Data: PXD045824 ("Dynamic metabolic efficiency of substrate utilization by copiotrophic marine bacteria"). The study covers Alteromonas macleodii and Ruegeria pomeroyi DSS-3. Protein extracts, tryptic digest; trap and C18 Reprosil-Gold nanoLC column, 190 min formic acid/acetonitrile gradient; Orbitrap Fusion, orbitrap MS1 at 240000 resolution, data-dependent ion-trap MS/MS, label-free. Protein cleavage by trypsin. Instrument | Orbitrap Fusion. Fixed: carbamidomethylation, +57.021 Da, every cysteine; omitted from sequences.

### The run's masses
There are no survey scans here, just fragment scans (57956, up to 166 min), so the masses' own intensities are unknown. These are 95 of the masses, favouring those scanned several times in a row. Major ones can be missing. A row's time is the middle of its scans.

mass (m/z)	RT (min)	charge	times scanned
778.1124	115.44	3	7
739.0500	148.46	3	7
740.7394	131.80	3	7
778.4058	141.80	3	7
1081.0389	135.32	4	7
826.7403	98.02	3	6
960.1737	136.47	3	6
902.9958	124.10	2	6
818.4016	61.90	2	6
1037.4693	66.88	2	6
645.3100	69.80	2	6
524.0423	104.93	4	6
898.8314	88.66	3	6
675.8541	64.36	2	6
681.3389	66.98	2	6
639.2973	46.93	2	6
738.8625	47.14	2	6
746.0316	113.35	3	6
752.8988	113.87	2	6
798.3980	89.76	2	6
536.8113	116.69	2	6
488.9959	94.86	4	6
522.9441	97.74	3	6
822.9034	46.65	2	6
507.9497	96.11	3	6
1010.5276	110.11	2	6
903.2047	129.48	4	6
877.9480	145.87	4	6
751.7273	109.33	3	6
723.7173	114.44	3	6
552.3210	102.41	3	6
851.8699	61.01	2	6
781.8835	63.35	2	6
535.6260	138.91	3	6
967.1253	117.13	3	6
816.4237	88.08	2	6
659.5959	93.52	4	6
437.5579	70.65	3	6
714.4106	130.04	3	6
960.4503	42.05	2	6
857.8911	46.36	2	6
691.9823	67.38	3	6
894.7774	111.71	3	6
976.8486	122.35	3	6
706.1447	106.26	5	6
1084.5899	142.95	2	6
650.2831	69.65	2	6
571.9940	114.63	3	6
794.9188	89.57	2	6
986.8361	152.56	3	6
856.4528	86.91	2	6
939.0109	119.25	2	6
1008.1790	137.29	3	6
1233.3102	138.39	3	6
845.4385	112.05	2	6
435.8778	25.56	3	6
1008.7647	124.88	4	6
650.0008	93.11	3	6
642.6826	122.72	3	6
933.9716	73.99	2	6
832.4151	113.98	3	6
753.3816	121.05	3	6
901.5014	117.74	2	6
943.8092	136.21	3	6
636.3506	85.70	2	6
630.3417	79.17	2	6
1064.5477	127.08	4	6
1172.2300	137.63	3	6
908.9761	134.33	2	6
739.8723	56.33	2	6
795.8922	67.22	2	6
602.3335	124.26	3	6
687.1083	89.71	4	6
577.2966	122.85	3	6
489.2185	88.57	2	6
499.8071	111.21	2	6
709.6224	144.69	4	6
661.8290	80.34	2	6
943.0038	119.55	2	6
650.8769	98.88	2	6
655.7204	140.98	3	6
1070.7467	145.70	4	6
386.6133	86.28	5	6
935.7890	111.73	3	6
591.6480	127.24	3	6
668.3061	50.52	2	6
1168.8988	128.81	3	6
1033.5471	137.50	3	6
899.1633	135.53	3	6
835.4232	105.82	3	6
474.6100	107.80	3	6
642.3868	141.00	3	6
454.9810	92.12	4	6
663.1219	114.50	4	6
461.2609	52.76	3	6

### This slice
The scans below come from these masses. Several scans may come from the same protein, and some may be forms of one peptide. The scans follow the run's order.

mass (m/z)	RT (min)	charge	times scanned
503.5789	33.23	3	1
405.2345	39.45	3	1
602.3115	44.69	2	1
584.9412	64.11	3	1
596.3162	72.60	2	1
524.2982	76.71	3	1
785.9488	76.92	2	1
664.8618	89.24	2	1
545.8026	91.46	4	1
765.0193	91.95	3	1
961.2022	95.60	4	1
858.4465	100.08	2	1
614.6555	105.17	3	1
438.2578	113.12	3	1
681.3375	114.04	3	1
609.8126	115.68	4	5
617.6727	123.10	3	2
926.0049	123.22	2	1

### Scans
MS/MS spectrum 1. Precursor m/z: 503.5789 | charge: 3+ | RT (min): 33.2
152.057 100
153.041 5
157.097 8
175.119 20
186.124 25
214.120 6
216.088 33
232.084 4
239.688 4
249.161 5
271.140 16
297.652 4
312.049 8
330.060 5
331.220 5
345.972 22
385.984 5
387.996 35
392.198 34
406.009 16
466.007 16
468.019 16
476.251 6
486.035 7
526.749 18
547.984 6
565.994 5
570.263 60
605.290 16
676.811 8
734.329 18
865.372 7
Call: GVNVSGPDGEHERR - very high, 99%
Protein: type I site-specific deoxyribonuclease (hsdR, Q5LPW4)
Fragment ions:
157.097  b2
175.119  y1
271.140  b3
331.220  y2
392.198  y6²⁺
526.749  y9²⁺
570.263  y10²⁺
676.811  y12²⁺

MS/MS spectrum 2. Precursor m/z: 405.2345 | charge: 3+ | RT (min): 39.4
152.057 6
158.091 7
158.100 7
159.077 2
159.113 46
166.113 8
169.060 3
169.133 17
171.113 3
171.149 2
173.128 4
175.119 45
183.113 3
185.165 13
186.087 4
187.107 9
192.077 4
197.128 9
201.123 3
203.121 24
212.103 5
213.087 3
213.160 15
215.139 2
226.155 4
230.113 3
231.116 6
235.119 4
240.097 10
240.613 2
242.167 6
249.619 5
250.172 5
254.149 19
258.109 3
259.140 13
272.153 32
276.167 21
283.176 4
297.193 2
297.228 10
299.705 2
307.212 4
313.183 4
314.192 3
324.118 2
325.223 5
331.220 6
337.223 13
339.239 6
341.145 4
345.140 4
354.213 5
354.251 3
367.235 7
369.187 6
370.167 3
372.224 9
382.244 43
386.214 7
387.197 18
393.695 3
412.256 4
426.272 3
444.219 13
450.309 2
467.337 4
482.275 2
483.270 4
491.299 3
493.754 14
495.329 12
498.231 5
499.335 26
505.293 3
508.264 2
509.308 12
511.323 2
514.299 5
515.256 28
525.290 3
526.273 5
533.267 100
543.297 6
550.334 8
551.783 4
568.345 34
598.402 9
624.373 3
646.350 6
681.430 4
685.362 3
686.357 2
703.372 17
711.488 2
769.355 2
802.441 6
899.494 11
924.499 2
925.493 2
Call: SVKPVGIEQTR - very high, 99%
Protein: type I site-specific deoxyribonuclease (hsdR, Q5LPW4)
Fragment ions:
158.091  y1-NH3
159.113  a2
169.133  PV-CO internal
171.113  GI internal
175.119  y1
187.107  b2
197.128  PV internal
212.103  QT-H2O internal
226.155  KP internal
230.113  QT internal
240.097  EQ-H2O internal
254.149  PVG internal
258.109  EQ internal
259.140  y2-NH3
276.167  y2
297.193  b3-H2O
325.223  VKP internal
367.235  PVGI internal
382.244  KPVG internal
386.214  y3-H2O
387.197  y3-NH3
412.256  b4
505.293  y9-H2O²⁺
511.323  b5
514.299  y9²⁺
515.256  y4-H2O
533.267  y4
550.334  b6-H2O
568.345  b6
646.350  y5
681.430  b7
685.362  y6-H2O
703.372  y6
802.441  y7
899.494  y8

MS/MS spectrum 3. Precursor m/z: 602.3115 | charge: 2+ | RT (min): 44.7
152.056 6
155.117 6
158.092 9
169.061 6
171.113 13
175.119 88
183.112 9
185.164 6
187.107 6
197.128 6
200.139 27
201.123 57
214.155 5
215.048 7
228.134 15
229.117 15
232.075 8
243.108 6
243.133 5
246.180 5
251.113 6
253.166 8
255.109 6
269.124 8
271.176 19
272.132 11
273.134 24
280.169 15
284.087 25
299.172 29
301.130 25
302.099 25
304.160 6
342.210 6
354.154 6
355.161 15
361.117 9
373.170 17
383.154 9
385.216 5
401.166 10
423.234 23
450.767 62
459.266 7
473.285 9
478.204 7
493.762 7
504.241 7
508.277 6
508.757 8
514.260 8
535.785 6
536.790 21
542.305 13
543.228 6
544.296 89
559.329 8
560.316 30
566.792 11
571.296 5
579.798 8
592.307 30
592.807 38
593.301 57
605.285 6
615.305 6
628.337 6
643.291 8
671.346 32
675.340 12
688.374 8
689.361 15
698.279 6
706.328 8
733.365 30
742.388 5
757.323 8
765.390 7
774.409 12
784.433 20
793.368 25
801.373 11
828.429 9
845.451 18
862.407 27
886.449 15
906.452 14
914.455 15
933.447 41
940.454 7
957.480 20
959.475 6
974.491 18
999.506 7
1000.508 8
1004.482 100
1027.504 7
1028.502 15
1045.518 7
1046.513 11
Call: AKAAEMENALR - very high, 98%
Protein: type I site-specific deoxyribonuclease (hsdR, Q5LPW4)
Fragment ions:
158.092  y1-NH3
175.119  y1
183.112  b2-NH3
200.139  b2
253.166  b3-H2O
271.176  b3
299.172  NAL internal
342.210  b4
473.285  y4
566.792  y10²⁺
593.301  prec-H2O²⁺
733.365  y6
862.407  y7
933.447  y8
1004.482  y9
Likely co-fragmented peptide: DIERETGLNR/2 at m/z 601.81, with b2 229.117, y4 459.266, b4 514.260, y5 560.316, y6 689.361, b7 801.373, b8 914.455, b9 1028.502

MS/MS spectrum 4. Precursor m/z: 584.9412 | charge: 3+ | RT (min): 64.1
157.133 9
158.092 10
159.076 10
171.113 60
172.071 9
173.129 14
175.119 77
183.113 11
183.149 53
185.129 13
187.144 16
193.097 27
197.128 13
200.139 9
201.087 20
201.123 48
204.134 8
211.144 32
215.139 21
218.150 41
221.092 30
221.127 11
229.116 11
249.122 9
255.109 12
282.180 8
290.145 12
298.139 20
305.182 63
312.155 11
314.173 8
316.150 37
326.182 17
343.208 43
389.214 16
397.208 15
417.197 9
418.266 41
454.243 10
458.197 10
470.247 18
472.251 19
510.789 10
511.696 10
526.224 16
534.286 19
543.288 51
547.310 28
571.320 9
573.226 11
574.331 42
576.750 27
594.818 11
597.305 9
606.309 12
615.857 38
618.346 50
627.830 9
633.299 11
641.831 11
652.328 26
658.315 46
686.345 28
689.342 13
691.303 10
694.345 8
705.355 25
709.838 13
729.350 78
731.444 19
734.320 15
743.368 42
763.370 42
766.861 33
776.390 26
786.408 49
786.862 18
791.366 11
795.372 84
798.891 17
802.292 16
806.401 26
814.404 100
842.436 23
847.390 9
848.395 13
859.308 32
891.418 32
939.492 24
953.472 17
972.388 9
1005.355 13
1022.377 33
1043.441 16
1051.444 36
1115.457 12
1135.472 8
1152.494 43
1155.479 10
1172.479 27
Call: YGNDDRDADLAELSAK - very high, 99%
Protein: type I site-specific deoxyribonuclease (hsdR, Q5LPW4)
Fragment ions:
193.097  a2
200.139  y2-H2O
201.123  y2-NH3
218.150  y2
221.092  b2
305.182  y3
314.173  LAE internal
418.266  y4
458.197  DRDA internal
511.696  b9²⁺
547.310  y5
594.818  y11²⁺
618.346  y6
652.328  y12²⁺
709.838  y13²⁺
766.861  y14²⁺
786.862  y15-NH3²⁺
795.372  y15²⁺
1005.355  b9-NH3
1022.377  b9
1135.472  b10
Likely co-fragmented peptide: DRVTVDGAPLADAEPAR/3 at m/z 584.97, with y1 175.119, y3 343.208, b4 472.251, y5 543.288, b5 571.320, y6 658.315, b6 686.345, y7 729.350, b7 743.368, b8 814.404, y8 842.436, y9 939.492

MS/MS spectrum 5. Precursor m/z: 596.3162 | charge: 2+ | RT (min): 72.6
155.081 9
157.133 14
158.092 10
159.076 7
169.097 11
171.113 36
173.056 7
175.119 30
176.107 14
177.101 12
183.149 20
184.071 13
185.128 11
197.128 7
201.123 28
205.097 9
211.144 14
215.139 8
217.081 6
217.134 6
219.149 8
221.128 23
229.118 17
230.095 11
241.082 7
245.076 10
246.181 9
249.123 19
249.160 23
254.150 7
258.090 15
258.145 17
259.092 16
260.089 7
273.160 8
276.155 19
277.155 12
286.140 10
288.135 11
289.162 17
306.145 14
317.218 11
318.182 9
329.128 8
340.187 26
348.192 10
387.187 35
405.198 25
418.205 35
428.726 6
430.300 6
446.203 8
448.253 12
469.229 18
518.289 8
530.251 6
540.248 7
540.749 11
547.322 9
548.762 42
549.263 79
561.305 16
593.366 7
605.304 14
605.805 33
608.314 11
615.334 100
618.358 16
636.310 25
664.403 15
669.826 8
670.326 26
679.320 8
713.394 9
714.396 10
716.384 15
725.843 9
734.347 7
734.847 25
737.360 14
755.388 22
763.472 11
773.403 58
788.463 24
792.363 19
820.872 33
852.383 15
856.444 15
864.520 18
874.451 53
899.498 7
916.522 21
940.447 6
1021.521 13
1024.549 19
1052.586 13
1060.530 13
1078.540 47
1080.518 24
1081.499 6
Call: IGFTGTPIEEK - very high, 99%
Protein: type I site-specific deoxyribonuclease (hsdR, Q5LPW4)
Fragment ions:
171.113  b2
258.145  y2-H2O
276.155  y2
288.135  GFT-H2O internal
306.145  GFT internal
318.182  b3
340.187  PIE internal
387.187  y3-H2O
405.198  y3
428.726  y8-H2O²⁺
469.229  PIEE internal
615.334  y5
716.384  y6
755.388  y7-H2O
773.403  y7
856.444  y8-H2O
874.451  y8
1021.521  y9
1060.530  y10-H2O
1078.540  y10

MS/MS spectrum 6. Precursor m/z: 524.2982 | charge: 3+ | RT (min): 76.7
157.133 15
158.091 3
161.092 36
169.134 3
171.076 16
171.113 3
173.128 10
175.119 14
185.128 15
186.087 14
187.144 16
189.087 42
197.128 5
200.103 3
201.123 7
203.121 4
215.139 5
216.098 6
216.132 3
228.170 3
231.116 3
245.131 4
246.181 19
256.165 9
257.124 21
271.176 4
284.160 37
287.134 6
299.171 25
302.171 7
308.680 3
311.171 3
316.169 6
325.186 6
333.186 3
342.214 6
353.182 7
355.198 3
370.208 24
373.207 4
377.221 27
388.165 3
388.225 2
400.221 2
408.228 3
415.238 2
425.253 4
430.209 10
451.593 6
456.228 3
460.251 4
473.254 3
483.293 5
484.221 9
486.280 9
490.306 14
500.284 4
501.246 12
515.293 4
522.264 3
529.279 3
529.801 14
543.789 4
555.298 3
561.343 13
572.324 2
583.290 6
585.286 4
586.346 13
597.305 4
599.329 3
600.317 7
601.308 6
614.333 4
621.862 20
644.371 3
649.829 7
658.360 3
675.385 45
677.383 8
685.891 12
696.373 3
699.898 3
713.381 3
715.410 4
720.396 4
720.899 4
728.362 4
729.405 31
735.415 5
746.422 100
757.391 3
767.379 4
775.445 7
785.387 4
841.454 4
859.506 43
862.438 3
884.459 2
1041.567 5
Call: ISQAISLLERPTSR - high, 90%
Protein: type I site-specific deoxyribonuclease (hsdR, Q5LPW4)
Fragment ions:
158.091  y1-NH3
173.128  a2
175.119  y1
201.123  b2
308.680  y5²⁺
311.171  b3-H2O
400.221  b4
460.251  y4
529.801  y9²⁺
586.346  y10²⁺
599.329  y5-NH3
621.862  y11²⁺
677.383  y12-NH3²⁺
685.891  y12²⁺
720.396  y13-H2O²⁺
720.899  y13-NH3²⁺
728.362  y6-NH3
729.405  y13²⁺
841.454  y7-NH3
1041.567  y9-NH3
Likely co-fragmented peptide: STIANALMVK/2 at m/z 524.30, with b2 189.087, y2 246.181, b3 302.171, b4 373.207, y3 377.221, y4 490.306, y5 561.343, y6 675.385, y7 746.422, y8 859.506

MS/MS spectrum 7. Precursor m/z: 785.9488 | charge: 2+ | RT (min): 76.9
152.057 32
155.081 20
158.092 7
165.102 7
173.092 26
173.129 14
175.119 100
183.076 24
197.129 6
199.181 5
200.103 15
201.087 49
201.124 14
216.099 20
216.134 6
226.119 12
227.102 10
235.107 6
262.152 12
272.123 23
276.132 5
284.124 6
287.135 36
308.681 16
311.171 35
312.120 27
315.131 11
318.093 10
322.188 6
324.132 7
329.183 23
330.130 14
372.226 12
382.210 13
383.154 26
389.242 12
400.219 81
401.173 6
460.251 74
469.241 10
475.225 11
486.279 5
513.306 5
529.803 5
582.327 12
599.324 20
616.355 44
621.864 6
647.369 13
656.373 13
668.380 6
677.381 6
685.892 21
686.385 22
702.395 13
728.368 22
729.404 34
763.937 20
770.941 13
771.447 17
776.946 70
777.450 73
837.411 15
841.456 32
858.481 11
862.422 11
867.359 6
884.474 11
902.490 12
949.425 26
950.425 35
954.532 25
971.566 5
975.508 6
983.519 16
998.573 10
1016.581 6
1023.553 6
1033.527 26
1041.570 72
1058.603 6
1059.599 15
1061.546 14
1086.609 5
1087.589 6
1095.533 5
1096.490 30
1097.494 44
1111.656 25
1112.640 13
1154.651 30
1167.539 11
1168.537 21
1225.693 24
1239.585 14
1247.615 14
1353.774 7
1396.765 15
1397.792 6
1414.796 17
The same neutral mass as scan 6, in a different charge state and at about the same time. The peaks in common include scan 6's b2, b4, y1, y4, y9²⁺, y11²⁺, y12²⁺ and y13²⁺.
Call: ISQAISLLERPTSR - very high, 99%
Protein: type I site-specific deoxyribonuclease (hsdR, Q5LPW4)
Fragment ions:
158.092  y1-NH3
173.129  a2
175.119  y1
200.103  QA internal
201.124  b2
216.099  SQ internal
262.152  y2
287.135  SQA internal
311.171  b3-H2O
329.183  b3
372.226  a4
382.210  b4-H2O
400.219  b4
460.251  y4
486.279  y8²⁺
513.306  b5
529.803  y9²⁺
582.327  b6-H2O
599.324  y5-NH3
616.355  y5
621.864  y11²⁺
677.381  y12-NH3²⁺
685.892  y12²⁺
728.368  y6-NH3
729.404  y13²⁺
776.946  prec-H2O²⁺
777.450  prec-H2O²⁺ 13C
841.456  y7-NH3
858.481  y7
954.532  y8-NH3
971.566  y8
1041.570  y9-NH3
1058.603  y9
1111.656  b10
1154.651  y10-NH3
1225.693  y11-NH3
1396.765  b13

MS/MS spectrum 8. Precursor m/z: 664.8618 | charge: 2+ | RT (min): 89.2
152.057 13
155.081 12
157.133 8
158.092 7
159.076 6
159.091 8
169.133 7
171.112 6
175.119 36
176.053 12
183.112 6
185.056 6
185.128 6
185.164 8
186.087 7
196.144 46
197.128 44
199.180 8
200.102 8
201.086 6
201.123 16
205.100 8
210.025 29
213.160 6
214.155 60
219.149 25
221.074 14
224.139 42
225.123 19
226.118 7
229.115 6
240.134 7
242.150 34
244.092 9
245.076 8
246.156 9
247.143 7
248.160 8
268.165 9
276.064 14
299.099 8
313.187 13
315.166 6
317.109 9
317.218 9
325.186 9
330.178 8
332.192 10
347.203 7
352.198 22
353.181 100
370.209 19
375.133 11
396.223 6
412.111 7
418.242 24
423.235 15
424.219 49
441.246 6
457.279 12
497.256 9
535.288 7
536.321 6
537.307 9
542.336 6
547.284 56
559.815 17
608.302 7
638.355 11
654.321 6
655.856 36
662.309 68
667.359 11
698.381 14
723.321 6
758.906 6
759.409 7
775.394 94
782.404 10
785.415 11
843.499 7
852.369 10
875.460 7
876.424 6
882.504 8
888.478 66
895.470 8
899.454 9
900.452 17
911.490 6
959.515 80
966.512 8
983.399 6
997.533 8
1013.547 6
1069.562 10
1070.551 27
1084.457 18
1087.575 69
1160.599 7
Call: QLQALIDEATAR - very high, 99%
Protein: type I site-specific deoxyribonuclease (hsdR, Q5LPW4)
Fragment ions:
157.133  AL-CO internal
158.092  y1-NH3
175.119  y1
185.128  AL internal
200.102  QA internal
201.086  EA internal
214.155  a2
224.139  b2-H2O
225.123  b2-NH3
242.150  b2
245.076  DE internal
246.156  y2
313.187  LQA internal
330.178  y3-NH3
347.203  y3
352.198  b3-H2O
353.181  b3-NH3
370.209  b3
418.242  y4
423.235  b4-H2O
424.219  b4-NH3
441.246  b4
535.288  y10-H2O²⁺
536.321  b5-H2O
537.307  b5-NH3
547.284  y5
655.856  prec-H2O²⁺
662.309  y6
775.394  y7
888.478  y8
911.490  b8
959.515  y9
1069.562  y10-H2O
1070.551  y10-NH3
1087.575  y10

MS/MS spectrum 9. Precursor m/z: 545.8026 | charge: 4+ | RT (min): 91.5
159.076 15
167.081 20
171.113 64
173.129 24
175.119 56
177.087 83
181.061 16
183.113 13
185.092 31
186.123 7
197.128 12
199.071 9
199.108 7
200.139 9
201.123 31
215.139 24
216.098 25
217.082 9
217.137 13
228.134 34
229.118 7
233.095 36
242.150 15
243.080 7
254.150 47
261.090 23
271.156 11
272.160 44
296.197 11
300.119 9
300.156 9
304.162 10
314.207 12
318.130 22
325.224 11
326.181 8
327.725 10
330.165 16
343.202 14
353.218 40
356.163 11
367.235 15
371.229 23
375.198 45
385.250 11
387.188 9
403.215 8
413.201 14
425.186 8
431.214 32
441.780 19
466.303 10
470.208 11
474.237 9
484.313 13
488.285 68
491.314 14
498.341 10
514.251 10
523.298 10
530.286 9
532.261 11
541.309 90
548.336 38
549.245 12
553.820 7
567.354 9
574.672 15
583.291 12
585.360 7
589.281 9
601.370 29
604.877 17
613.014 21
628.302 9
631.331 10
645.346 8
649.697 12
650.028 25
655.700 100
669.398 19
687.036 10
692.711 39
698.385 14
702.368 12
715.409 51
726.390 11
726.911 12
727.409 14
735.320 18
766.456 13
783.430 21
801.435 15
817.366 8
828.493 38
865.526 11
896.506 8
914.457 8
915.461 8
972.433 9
Call: SQQDRLDELNVVERPLLR - high, 90%
Protein: type I site-specific deoxyribonuclease (hsdR, Q5LPW4)
Fragment ions:
175.119  y1
199.071  b2-NH3
216.098  b2
327.725  y5²⁺
413.201  b7-H2O²⁺
441.780  y7²⁺
491.314  y8²⁺
498.341  y4
548.336  y9²⁺
574.672  y14³⁺
604.877  y10²⁺
613.014  y15³⁺
655.700  y16³⁺
669.398  y11²⁺
698.385  y17³⁺
726.911  y12²⁺
727.409  y12²⁺ 13C
766.456  y6-NH3
865.526  y7-NH3
972.433  b8
Likely co-fragmented peptide: EMLNILAER/2 at m/z 544.79, with b2 261.090, y2 304.162, y3 375.198, y4 488.285, y5 601.370, y6 715.409, y7 828.493

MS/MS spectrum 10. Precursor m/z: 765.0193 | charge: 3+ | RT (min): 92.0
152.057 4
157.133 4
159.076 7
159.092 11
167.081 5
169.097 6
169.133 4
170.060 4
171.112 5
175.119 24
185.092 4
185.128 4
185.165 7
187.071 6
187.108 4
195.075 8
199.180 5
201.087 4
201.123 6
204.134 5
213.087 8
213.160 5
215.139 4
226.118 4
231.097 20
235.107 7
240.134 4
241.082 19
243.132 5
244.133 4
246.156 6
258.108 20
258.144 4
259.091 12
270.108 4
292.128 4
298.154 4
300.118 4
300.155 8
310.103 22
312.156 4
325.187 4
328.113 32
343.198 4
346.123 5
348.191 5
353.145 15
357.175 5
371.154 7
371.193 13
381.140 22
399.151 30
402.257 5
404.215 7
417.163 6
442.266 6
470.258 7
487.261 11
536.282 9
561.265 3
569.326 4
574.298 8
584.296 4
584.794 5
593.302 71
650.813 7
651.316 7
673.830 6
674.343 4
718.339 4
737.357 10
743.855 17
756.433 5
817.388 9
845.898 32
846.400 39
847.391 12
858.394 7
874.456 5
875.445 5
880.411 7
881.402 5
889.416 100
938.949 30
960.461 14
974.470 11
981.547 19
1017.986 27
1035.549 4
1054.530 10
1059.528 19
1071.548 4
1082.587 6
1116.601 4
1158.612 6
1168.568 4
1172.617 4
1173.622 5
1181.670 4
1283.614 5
Call: EESAVSGFWDNPVSQEEARR - very high, 99%
Protein: type I site-specific deoxyribonuclease (hsdR, Q5LPW4)
Fragment ions:
159.076  SA internal
159.092  W immonium
169.097  VS-H2O internal
171.112  AV internal
175.119  y1
187.108  VS internal
201.087  EA internal
231.097  a2
240.134  SAV-H2O internal
241.082  b2-H2O
258.108  QE internal
258.144  SAV internal
259.091  b2
292.128  SGF internal
328.113  b3-H2O
346.123  b3
399.151  b4-H2O
402.257  y3
417.163  b4
536.282  y9²⁺
584.296  y10-H2O²⁺
584.794  y10-NH3²⁺
593.302  y10²⁺
650.813  y11²⁺
651.316  y11²⁺ 13C
743.855  y12²⁺
817.388  y13²⁺
845.898  y14²⁺
846.400  y14²⁺ 13C
880.411  y15-H2O²⁺
889.416  y15²⁺
938.949  y16²⁺
974.470  y17²⁺
1017.986  y18²⁺
1054.530  y9-NH3
1071.548  y9
1168.568  y10-NH3
Likely co-fragmented peptide: YAIVTPGAPGLNLSR/2 at m/z 764.93, with b2 235.107, b3 348.191, y7 756.433, y10 981.547, y12 1181.670

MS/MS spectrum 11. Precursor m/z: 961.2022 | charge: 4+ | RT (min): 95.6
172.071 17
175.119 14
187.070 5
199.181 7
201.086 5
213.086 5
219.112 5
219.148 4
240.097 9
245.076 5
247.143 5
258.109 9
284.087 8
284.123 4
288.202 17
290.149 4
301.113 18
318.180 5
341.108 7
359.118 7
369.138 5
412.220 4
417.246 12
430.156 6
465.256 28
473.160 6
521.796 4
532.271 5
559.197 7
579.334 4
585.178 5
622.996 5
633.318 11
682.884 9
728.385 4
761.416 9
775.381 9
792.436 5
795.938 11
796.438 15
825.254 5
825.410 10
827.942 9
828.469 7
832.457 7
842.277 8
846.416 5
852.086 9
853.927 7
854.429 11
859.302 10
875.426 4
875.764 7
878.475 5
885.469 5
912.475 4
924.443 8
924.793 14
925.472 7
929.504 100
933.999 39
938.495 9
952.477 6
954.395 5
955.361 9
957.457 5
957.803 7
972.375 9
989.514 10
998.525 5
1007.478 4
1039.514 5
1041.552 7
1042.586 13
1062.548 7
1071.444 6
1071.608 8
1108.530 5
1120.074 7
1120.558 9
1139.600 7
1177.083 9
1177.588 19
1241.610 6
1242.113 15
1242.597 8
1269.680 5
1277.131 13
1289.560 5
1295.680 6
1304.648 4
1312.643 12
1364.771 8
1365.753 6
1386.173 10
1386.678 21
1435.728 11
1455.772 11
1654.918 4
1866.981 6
Call: NGEGDEQEIVFAAENDEQPDAKGENLLPAKTDELR - very high, 99%
Protein: type I site-specific deoxyribonuclease (hsdR, Q5LPW4)
Fragment ions:
172.071  b2
175.119  y1
187.070  GE internal
201.086  AE internal
213.086  PD internal
219.112  FA internal
219.148  VF-CO internal
240.097  EQ-H2O internal
245.076  DE internal
247.143  VF internal
258.109  EQ internal
284.087  b3-NH3
284.123  PDA internal
288.202  y2
290.149  FAA internal
301.113  b3
318.180  VFA internal
341.108  b4-NH3
359.118  END internal
412.220  PDAK internal
417.246  y3
430.156  GDEQ internal
465.256  y8²⁺
473.160  b5
521.796  y9²⁺
532.271  y4
585.178  b6-NH3
622.996  y17³⁺
633.318  y5
728.385  y13²⁺
761.416  y6
792.436  y14²⁺
832.457  y7
842.277  b8-NH3
859.302  b8
875.426  y24³⁺
875.764  y24³⁺ 13C
885.469  y16²⁺
912.475  y8-NH3
924.443  y25³⁺
925.472  y17-NH3²⁺
929.504  y8
933.999  y17²⁺
955.361  b9-NH3
972.375  b9
989.514  y18-NH3²⁺
1042.586  y9
1062.548  y19²⁺
1071.444  b10
1120.074  y20²⁺
1177.083  y21²⁺
1177.588  y21²⁺ 13C
1241.610  y22²⁺
1242.113  y22²⁺ 13C
1277.131  y23²⁺
1289.560  b12
1312.643  y24²⁺
1386.173  y25²⁺
1386.678  y25²⁺ 13C
1435.728  y26²⁺
1455.772  y13
1654.918  y15
1866.981  y17

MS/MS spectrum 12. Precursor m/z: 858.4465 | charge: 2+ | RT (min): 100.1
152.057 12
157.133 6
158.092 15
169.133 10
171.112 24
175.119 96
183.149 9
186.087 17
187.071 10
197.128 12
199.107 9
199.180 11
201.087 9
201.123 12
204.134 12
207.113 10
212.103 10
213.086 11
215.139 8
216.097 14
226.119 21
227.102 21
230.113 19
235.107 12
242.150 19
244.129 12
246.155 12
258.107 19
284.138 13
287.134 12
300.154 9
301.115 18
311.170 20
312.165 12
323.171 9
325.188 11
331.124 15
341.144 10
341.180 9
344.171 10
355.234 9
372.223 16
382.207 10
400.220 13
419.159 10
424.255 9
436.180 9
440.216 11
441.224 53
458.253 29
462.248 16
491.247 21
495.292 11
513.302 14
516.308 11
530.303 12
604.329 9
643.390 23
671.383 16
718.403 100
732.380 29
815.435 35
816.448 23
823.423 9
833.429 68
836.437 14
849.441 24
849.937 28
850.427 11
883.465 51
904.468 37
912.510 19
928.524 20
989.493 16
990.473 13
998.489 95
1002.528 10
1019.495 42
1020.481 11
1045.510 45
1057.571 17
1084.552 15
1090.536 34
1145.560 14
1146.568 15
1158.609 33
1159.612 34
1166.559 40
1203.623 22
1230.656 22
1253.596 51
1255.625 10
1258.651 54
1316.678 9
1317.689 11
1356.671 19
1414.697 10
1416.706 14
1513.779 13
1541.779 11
Call: VGSVTARPDDFLPWR - very high, 99%
Protein: type I site-specific deoxyribonuclease (hsdR, Q5LPW4)
Fragment ions:
158.092  y1-NH3
175.119  y1
226.119  b3-H2O
244.129  b3
325.188  b4-H2O
344.171  y2-NH3
441.224  y3-NH3
458.253  y3
643.390  a7
671.383  b7
718.403  y5
833.429  y6
849.441  prec-H2O²⁺
849.937  prec-NH3²⁺
883.465  b9
998.489  b10
1045.510  y8
1145.560  b11
1146.568  b11 13C
1255.625  y10-NH3
1258.651  b12
1356.671  y11-NH3
1513.779  a14
1541.779  b14
Likely co-fragmented peptide: ASAGLLITEGAQISAEGK/2 at m/z 858.46, with y2 204.134, b3 230.113, b4 287.134, b5 400.220, y5 491.247, b6 513.302, y6 604.329, y10 989.493, y11 1090.536, y12 1203.623

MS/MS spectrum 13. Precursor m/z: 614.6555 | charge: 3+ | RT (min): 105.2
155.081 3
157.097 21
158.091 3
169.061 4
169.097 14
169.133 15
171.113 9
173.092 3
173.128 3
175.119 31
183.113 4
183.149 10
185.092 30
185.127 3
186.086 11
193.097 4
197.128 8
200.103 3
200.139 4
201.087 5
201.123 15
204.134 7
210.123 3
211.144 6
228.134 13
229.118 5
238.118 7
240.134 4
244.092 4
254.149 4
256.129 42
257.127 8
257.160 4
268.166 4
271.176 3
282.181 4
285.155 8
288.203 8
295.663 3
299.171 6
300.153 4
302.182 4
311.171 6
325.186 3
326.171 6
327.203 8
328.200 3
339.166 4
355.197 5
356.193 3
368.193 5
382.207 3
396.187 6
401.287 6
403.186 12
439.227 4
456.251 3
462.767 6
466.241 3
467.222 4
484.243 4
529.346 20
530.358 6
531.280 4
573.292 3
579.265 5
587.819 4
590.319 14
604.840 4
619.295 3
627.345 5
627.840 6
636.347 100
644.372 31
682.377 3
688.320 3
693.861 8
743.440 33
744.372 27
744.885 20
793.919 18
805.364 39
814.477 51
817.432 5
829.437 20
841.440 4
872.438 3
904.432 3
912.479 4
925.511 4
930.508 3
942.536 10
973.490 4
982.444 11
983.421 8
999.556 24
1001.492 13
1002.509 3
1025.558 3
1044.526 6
Call: SPAVTDPIATAIDQMRR - very high, 99%
Protein: type I site-specific deoxyribonuclease (hsdR, Q5LPW4)
Fragment ions:
157.097  a2
158.091  y1-NH3
175.119  y1
185.092  b2
228.134  a3
238.118  b3-H2O
256.129  b3
268.166  PAV internal
282.181  PIA internal
295.663  y4²⁺
300.153  AID internal
326.171  DPI internal
327.203  a4
355.197  b4
484.243  PAVTD internal
531.280  y9²⁺
573.292  y4-NH3
587.819  y10²⁺
590.319  y4
627.345  y11-H2O²⁺
627.840  y11-NH3²⁺
636.347  y11²⁺
688.320  y5-NH3
693.861  y12²⁺
793.919  y14²⁺
829.437  y15²⁺
872.438  y7-NH3
973.490  y8-NH3
1044.526  y9-NH3
Likely co-fragmented peptide: GGLGQAVDQLLR/2 at m/z 613.85, with b4 285.155, y2 288.203, y3 401.287, y4 529.346, y5 644.372, y6 743.440, y7 814.477, y8 942.536, y9 999.556

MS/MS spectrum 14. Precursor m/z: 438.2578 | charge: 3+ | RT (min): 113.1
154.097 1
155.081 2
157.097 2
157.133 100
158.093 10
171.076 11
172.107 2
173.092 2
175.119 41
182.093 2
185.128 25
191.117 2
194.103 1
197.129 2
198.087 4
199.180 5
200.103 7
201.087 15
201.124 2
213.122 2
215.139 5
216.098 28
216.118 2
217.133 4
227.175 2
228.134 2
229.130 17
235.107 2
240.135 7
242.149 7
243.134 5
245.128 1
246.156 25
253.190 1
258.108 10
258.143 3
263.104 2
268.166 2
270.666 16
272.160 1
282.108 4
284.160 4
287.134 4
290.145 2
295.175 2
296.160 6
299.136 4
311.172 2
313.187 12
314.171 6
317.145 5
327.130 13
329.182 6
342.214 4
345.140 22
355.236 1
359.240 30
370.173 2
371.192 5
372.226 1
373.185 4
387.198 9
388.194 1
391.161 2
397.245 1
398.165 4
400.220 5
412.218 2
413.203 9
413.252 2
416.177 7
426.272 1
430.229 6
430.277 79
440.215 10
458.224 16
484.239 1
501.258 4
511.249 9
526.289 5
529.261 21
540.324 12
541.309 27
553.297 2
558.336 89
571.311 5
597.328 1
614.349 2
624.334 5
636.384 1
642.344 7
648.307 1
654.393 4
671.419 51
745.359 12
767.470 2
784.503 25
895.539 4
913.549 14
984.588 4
Call: AISGAELLQAIAR - very high, 99%
Protein: type I site-specific deoxyribonuclease (hsdR, Q5LPW4)
Fragment ions:
157.133  a2
158.093  y1-NH3
172.107  QA-CO internal
173.092  AE-CO internal
175.119  y1
185.128  b2
198.087  SGA-H2O internal
199.180  LL-CO internal
200.103  QA internal
201.087  AE internal
201.124  IS internal
215.139  EL-CO internal
216.098  SGA internal
227.175  LL internal
229.130  y2-NH3
240.135  ISG-H2O internal
242.149  LQ internal
243.134  EL internal
246.156  y2
258.108  GAE internal
258.143  ISG internal
272.160  b3
296.160  AEL-H2O internal
311.172  b4-H2O
313.187  LQA internal
314.171  AEL internal
329.182  b4
342.214  y3-NH3
345.140  SGAE internal
355.236  LLQ internal
359.240  y3
371.192  GAEL internal
372.226  a5
400.220  b5
413.252  y4-NH3
426.272  LLQA internal
430.277  y4
511.249  b6-H2O
529.261  b6
541.309  y5-NH3
558.336  y5
614.349  a7
624.334  b7-H2O
642.344  b7
654.393  y6-NH3
671.419  y6
767.470  y7-NH3
784.503  y7
895.539  y8-H2O
913.549  y8
984.588  y9

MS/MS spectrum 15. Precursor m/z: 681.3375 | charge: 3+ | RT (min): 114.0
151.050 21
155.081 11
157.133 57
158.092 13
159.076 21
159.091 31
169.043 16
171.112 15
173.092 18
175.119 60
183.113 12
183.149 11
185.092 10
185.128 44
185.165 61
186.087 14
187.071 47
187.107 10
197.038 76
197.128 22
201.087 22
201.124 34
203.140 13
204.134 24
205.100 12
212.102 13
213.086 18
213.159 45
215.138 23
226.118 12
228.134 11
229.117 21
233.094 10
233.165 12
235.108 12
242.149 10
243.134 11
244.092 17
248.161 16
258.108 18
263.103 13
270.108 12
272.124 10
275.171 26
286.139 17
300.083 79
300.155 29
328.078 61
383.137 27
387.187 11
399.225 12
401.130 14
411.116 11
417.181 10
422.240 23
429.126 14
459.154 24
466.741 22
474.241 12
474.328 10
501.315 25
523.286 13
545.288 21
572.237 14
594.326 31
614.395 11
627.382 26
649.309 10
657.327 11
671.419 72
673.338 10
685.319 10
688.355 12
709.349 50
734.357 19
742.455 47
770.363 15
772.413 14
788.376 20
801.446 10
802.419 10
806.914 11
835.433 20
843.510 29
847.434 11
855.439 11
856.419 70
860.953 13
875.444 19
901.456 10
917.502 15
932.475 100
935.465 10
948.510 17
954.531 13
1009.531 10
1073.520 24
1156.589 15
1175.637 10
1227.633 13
Call: ADVTDKGTLDGLFDATFAGK - very high, 99%
Protein: type I site-specific deoxyribonuclease (hsdR, Q5LPW4)
Fragment ions:
159.076  a2
187.071  b2
187.107  y2-NH3
204.134  y2
275.171  y3
286.139  b3
387.187  b4
422.240  y4
523.286  y5
594.326  y6
709.349  y7
770.363  b8-H2O
788.376  b8
856.419  y8
901.456  b9
1073.520  b11
Likely co-fragmented peptide: VLADLEGANADQTAGINIVR/3 at m/z 680.69, with y1 175.119, b2 213.159, b4 399.225, y4 501.315, y5 614.395, y6 671.419, y7 742.455, y8 843.510

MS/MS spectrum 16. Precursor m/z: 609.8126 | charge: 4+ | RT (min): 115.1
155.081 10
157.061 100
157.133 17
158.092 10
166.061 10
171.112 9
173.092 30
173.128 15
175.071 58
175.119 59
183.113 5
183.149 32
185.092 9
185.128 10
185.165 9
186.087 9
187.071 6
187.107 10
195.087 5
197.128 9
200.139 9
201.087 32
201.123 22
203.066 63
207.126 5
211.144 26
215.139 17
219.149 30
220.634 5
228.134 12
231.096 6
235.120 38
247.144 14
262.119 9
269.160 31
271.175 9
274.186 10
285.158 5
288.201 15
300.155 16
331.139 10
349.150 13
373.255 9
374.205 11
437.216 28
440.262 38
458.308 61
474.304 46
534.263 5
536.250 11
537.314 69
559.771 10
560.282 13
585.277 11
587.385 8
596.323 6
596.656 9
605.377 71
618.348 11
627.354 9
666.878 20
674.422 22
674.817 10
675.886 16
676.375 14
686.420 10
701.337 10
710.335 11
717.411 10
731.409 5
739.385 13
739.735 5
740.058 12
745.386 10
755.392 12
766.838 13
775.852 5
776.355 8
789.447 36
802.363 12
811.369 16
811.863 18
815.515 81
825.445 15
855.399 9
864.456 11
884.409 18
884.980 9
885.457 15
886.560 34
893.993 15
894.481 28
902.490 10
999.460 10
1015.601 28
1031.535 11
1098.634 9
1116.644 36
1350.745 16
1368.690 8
Call: SDGGFSVHGLEPHTEAPIFGILR - very high, 99%
Protein: type I site-specific deoxyribonuclease (hsdR, Q5LPW4)
Fragment ions:
158.092  y1-NH3
175.071  a2
175.119  y1
203.066  b2
262.119  GGF internal
271.175  y2-NH3
288.201  y2
300.155  GLE internal
349.150  GGFS internal
437.216  HGLE internal
458.308  y4
536.250  PHTEA internal
596.323  y16³⁺
596.656  y16³⁺ 13C
605.377  y5
618.348  y11-H2O²⁺
627.354  y11²⁺
666.878  y12-H2O²⁺
675.886  y12²⁺
731.409  y13-H2O²⁺
745.386  y21³⁺
766.838  b15-H2O²⁺
775.852  b15²⁺
776.355  b15²⁺ 13C
802.363  b16-H2O²⁺
811.369  b16²⁺
811.863  b16²⁺ 13C
815.515  y7
825.445  y15²⁺
884.980  y16-H2O²⁺
885.457  y16-NH3²⁺
886.560  y8
893.993  y16²⁺
1015.601  y9
1098.634  y10-H2O
1116.644  y10
1350.745  y12

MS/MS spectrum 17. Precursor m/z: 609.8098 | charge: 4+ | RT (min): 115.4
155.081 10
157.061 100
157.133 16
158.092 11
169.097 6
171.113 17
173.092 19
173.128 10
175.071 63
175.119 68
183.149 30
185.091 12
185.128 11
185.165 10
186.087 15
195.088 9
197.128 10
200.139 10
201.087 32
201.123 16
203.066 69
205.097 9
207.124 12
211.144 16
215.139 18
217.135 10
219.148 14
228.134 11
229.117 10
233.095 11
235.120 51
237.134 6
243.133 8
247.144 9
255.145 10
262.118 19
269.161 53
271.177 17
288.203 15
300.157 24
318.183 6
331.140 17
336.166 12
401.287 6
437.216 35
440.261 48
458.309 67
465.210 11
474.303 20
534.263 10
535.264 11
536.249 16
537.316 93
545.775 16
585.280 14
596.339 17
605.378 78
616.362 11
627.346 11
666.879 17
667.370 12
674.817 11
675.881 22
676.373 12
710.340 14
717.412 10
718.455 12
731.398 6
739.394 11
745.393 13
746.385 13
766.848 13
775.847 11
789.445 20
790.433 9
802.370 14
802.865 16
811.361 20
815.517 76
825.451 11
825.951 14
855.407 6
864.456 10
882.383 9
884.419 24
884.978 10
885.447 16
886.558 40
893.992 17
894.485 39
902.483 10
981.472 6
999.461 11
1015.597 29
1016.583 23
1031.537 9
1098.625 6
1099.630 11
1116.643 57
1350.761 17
The same precursor as scan 16 and at about the same time. Recurring here: scan 16's y9, y10, y11²⁺, y12, y12²⁺, y15²⁺, y16²⁺ and y21³⁺.
Call: SDGGFSVHGLEPHTEAPIFGILR - high, 90%
Protein: type I site-specific deoxyribonuclease (hsdR, Q5LPW4)
Fragment ions:
158.092  y1-NH3
175.071  a2
175.119  y1
203.066  b2
262.118  GGF internal
271.177  y2-NH3
288.203  y2
300.157  GLE internal
318.183  IFG internal
336.166  PHT internal
401.287  y3
437.216  HGLE internal
458.309  y4
465.210  EPHT internal
536.249  PHTEA internal
605.378  y5
627.346  y11²⁺
666.879  y12-H2O²⁺
667.370  y12-NH3²⁺
675.881  y12²⁺
718.455  y6
731.398  y13-H2O²⁺
745.393  y21³⁺
766.848  b15-H2O²⁺
775.847  b15²⁺
802.370  b16-H2O²⁺
802.865  b16-H2O²⁺ 13C
811.361  b16²⁺
815.517  y7
825.451  y15²⁺
825.951  y15²⁺ 13C
884.978  y16-H2O²⁺
886.558  y8
893.992  y16²⁺
1015.597  y9
1098.625  y10-H2O
1099.630  y10-NH3
1116.643  y10
1350.761  y12

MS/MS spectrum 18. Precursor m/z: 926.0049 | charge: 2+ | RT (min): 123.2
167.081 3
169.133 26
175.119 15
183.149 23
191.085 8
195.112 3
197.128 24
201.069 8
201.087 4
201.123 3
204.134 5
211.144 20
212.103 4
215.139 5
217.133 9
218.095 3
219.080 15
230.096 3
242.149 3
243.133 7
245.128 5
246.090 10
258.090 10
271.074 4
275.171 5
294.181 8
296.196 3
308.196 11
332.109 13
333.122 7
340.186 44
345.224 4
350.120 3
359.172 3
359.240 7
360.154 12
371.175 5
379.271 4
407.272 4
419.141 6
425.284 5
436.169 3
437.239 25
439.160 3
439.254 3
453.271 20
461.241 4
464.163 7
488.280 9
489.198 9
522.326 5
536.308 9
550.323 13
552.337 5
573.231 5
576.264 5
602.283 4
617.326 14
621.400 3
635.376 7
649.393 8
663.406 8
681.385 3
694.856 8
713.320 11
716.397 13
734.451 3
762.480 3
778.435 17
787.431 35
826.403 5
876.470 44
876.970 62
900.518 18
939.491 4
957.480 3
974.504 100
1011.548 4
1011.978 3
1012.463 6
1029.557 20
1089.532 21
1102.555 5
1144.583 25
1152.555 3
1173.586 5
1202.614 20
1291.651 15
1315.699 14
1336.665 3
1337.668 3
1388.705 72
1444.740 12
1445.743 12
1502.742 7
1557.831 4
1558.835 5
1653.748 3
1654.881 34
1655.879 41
Call: VPPIEILDPNFAAEVAR - very high, 99%
Protein: type I site-specific deoxyribonuclease (hsdR, Q5LPW4)
Fragment ions:
169.133  a2
175.119  y1
197.128  b2
294.181  b3
308.196  PPI internal
340.186  PIE internal
345.224  y3
359.172  PNF internal
437.239  PPIE internal
439.254  ILDP internal
453.271  PIEI internal
536.308  b5
550.323  PPIEI internal
621.400  a6
649.393  b6
663.406  PPIEIL internal
681.385  PIEILD internal
762.480  b7
876.470  y16²⁺
876.970  y16²⁺ 13C
957.480  y9-NH3
974.504  y9
1089.532  y10
1202.614  y11
1315.699  y12
1444.740  y13
1445.743  y13 13C
1557.831  y14
1558.835  y14 13C
1654.881  y15
1655.879  y15 13C
Likely co-fragmented peptide: MSMNPFDEIAVEEAIR/2 at m/z 926.43, with b2 219.080, b3 350.120, y3 359.240, b4 464.163, y4 488.280, y5 617.326, y6 716.397, y7 787.431, y8 900.518, y9 1029.557, y10 1144.583, y11 1291.651, y12 1388.705, y13 1502.742

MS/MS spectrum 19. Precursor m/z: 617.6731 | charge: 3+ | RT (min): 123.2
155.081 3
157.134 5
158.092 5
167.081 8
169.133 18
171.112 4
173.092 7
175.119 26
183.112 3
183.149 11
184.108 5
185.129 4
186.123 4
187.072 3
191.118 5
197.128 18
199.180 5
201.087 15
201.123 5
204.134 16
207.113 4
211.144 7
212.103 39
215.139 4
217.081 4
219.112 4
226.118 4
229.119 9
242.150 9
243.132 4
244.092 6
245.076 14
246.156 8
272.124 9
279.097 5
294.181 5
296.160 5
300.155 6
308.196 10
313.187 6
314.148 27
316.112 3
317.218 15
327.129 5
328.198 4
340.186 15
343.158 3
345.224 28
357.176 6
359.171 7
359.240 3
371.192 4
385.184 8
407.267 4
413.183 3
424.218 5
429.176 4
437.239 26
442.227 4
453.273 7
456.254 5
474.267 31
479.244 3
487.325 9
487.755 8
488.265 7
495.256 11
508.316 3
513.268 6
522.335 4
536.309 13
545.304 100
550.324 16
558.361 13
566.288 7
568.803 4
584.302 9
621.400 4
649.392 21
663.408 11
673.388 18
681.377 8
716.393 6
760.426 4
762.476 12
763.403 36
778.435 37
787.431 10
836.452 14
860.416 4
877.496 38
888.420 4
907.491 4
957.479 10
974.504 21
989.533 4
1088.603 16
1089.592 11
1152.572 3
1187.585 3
The same neutral mass as scan 18, in a different charge state and at about the same time. The peaks in common include that scan's b2, b3, b5, b6, b7, y1, y3 and y9.
Call: VPPIEILDPNFAAEVAR - very high, 99%
Protein: type I site-specific deoxyribonuclease (hsdR, Q5LPW4)
Fragment ions:
158.092  y1-NH3
169.133  a2
171.112  VA internal
175.119  y1
183.149  PI-CO internal
184.108  PN-CO internal
191.118  FA-CO internal
197.128  b2
201.123  LD-CO internal
211.144  PI internal
212.103  PN internal
215.139  IE-CO internal
219.112  FA internal
229.119  LD internal
243.132  IE internal
246.156  y2
272.124  AAE internal
294.181  b3
300.155  AEV internal
308.196  PPI internal
327.129  DPN internal
328.198  y3-NH3
340.186  PIE internal
345.224  y3
359.171  PNF internal
371.192  AAEV internal
407.267  b4
437.239  PPIE internal
453.273  PIEI internal
456.254  y4-H2O
474.267  y4
479.244  y9-NH3²⁺
487.755  y9²⁺
508.316  a5
536.309  b5
545.304  y5
550.324  PPIEI internal
621.400  a6
649.392  b6
663.408  PPIEIL internal
681.377  PIEILD internal
762.476  b7
763.403  y7
877.496  b8
957.479  y9-NH3
974.504  y9
1088.603  b10
Likely co-fragmented peptide: EALQAAIDEAYDAGLLGK/3 at m/z 616.65, with b2 201.087, y2 204.134, y3 317.218, b4 442.227, y5 487.325, b5 513.268, y6 558.361, b6 584.302, y7 673.388, y8 836.452, y9 907.491

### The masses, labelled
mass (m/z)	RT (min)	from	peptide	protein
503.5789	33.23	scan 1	GVNVSGPDGEHERR	hsdR
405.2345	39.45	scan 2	SVKPVGIEQTR	hsdR
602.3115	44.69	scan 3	AKAAEMENALR	hsdR
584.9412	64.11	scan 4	YGNDDRDADLAELSAK	hsdR
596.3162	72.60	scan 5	IGFTGTPIEEK	hsdR
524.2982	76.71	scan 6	ISQAISLLERPTSR	hsdR
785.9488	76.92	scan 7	ISQAISLLERPTSR	hsdR
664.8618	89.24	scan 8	QLQALIDEATAR	hsdR
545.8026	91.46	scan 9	SQQDRLDELNVVERPLLR	hsdR
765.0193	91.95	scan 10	EESAVSGFWDNPVSQEEARR	hsdR
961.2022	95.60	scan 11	NGEGDEQEIVFAAENDEQPDAKGENLLPAKTDELR	hsdR
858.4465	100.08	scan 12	VGSVTARPDDFLPWR	hsdR
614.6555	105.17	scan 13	SPAVTDPIATAIDQMRR	hsdR
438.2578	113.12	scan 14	AISGAELLQAIAR	hsdR
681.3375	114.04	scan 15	ADVTDKGTLDGLFDATFAGK	hsdR
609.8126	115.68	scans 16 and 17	SDGGFSVHGLEPHTEAPIFGILR	hsdR
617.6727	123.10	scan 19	VPPIEILDPNFAAEVAR	hsdR
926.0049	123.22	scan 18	VPPIEILDPNFAAEVAR	hsdR

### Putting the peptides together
- Scans 1, 2, 3, 4, 5, 6, 7, 8, 9, 10, 11, 12, 13, 14, 15, 16, 17, 18 and 19: 16 peptides of type I site-specific deoxyribonuclease (hsdR, Q5LPW4). These scans cover residues 2-19, 82-95, 111-124, 178-194, 227-252, 429-463, 515-525, 564-583, 763-775, 942-958, 964-974, 1012-1046, 1049-1064 and 1071-1090 of its 1127 residues.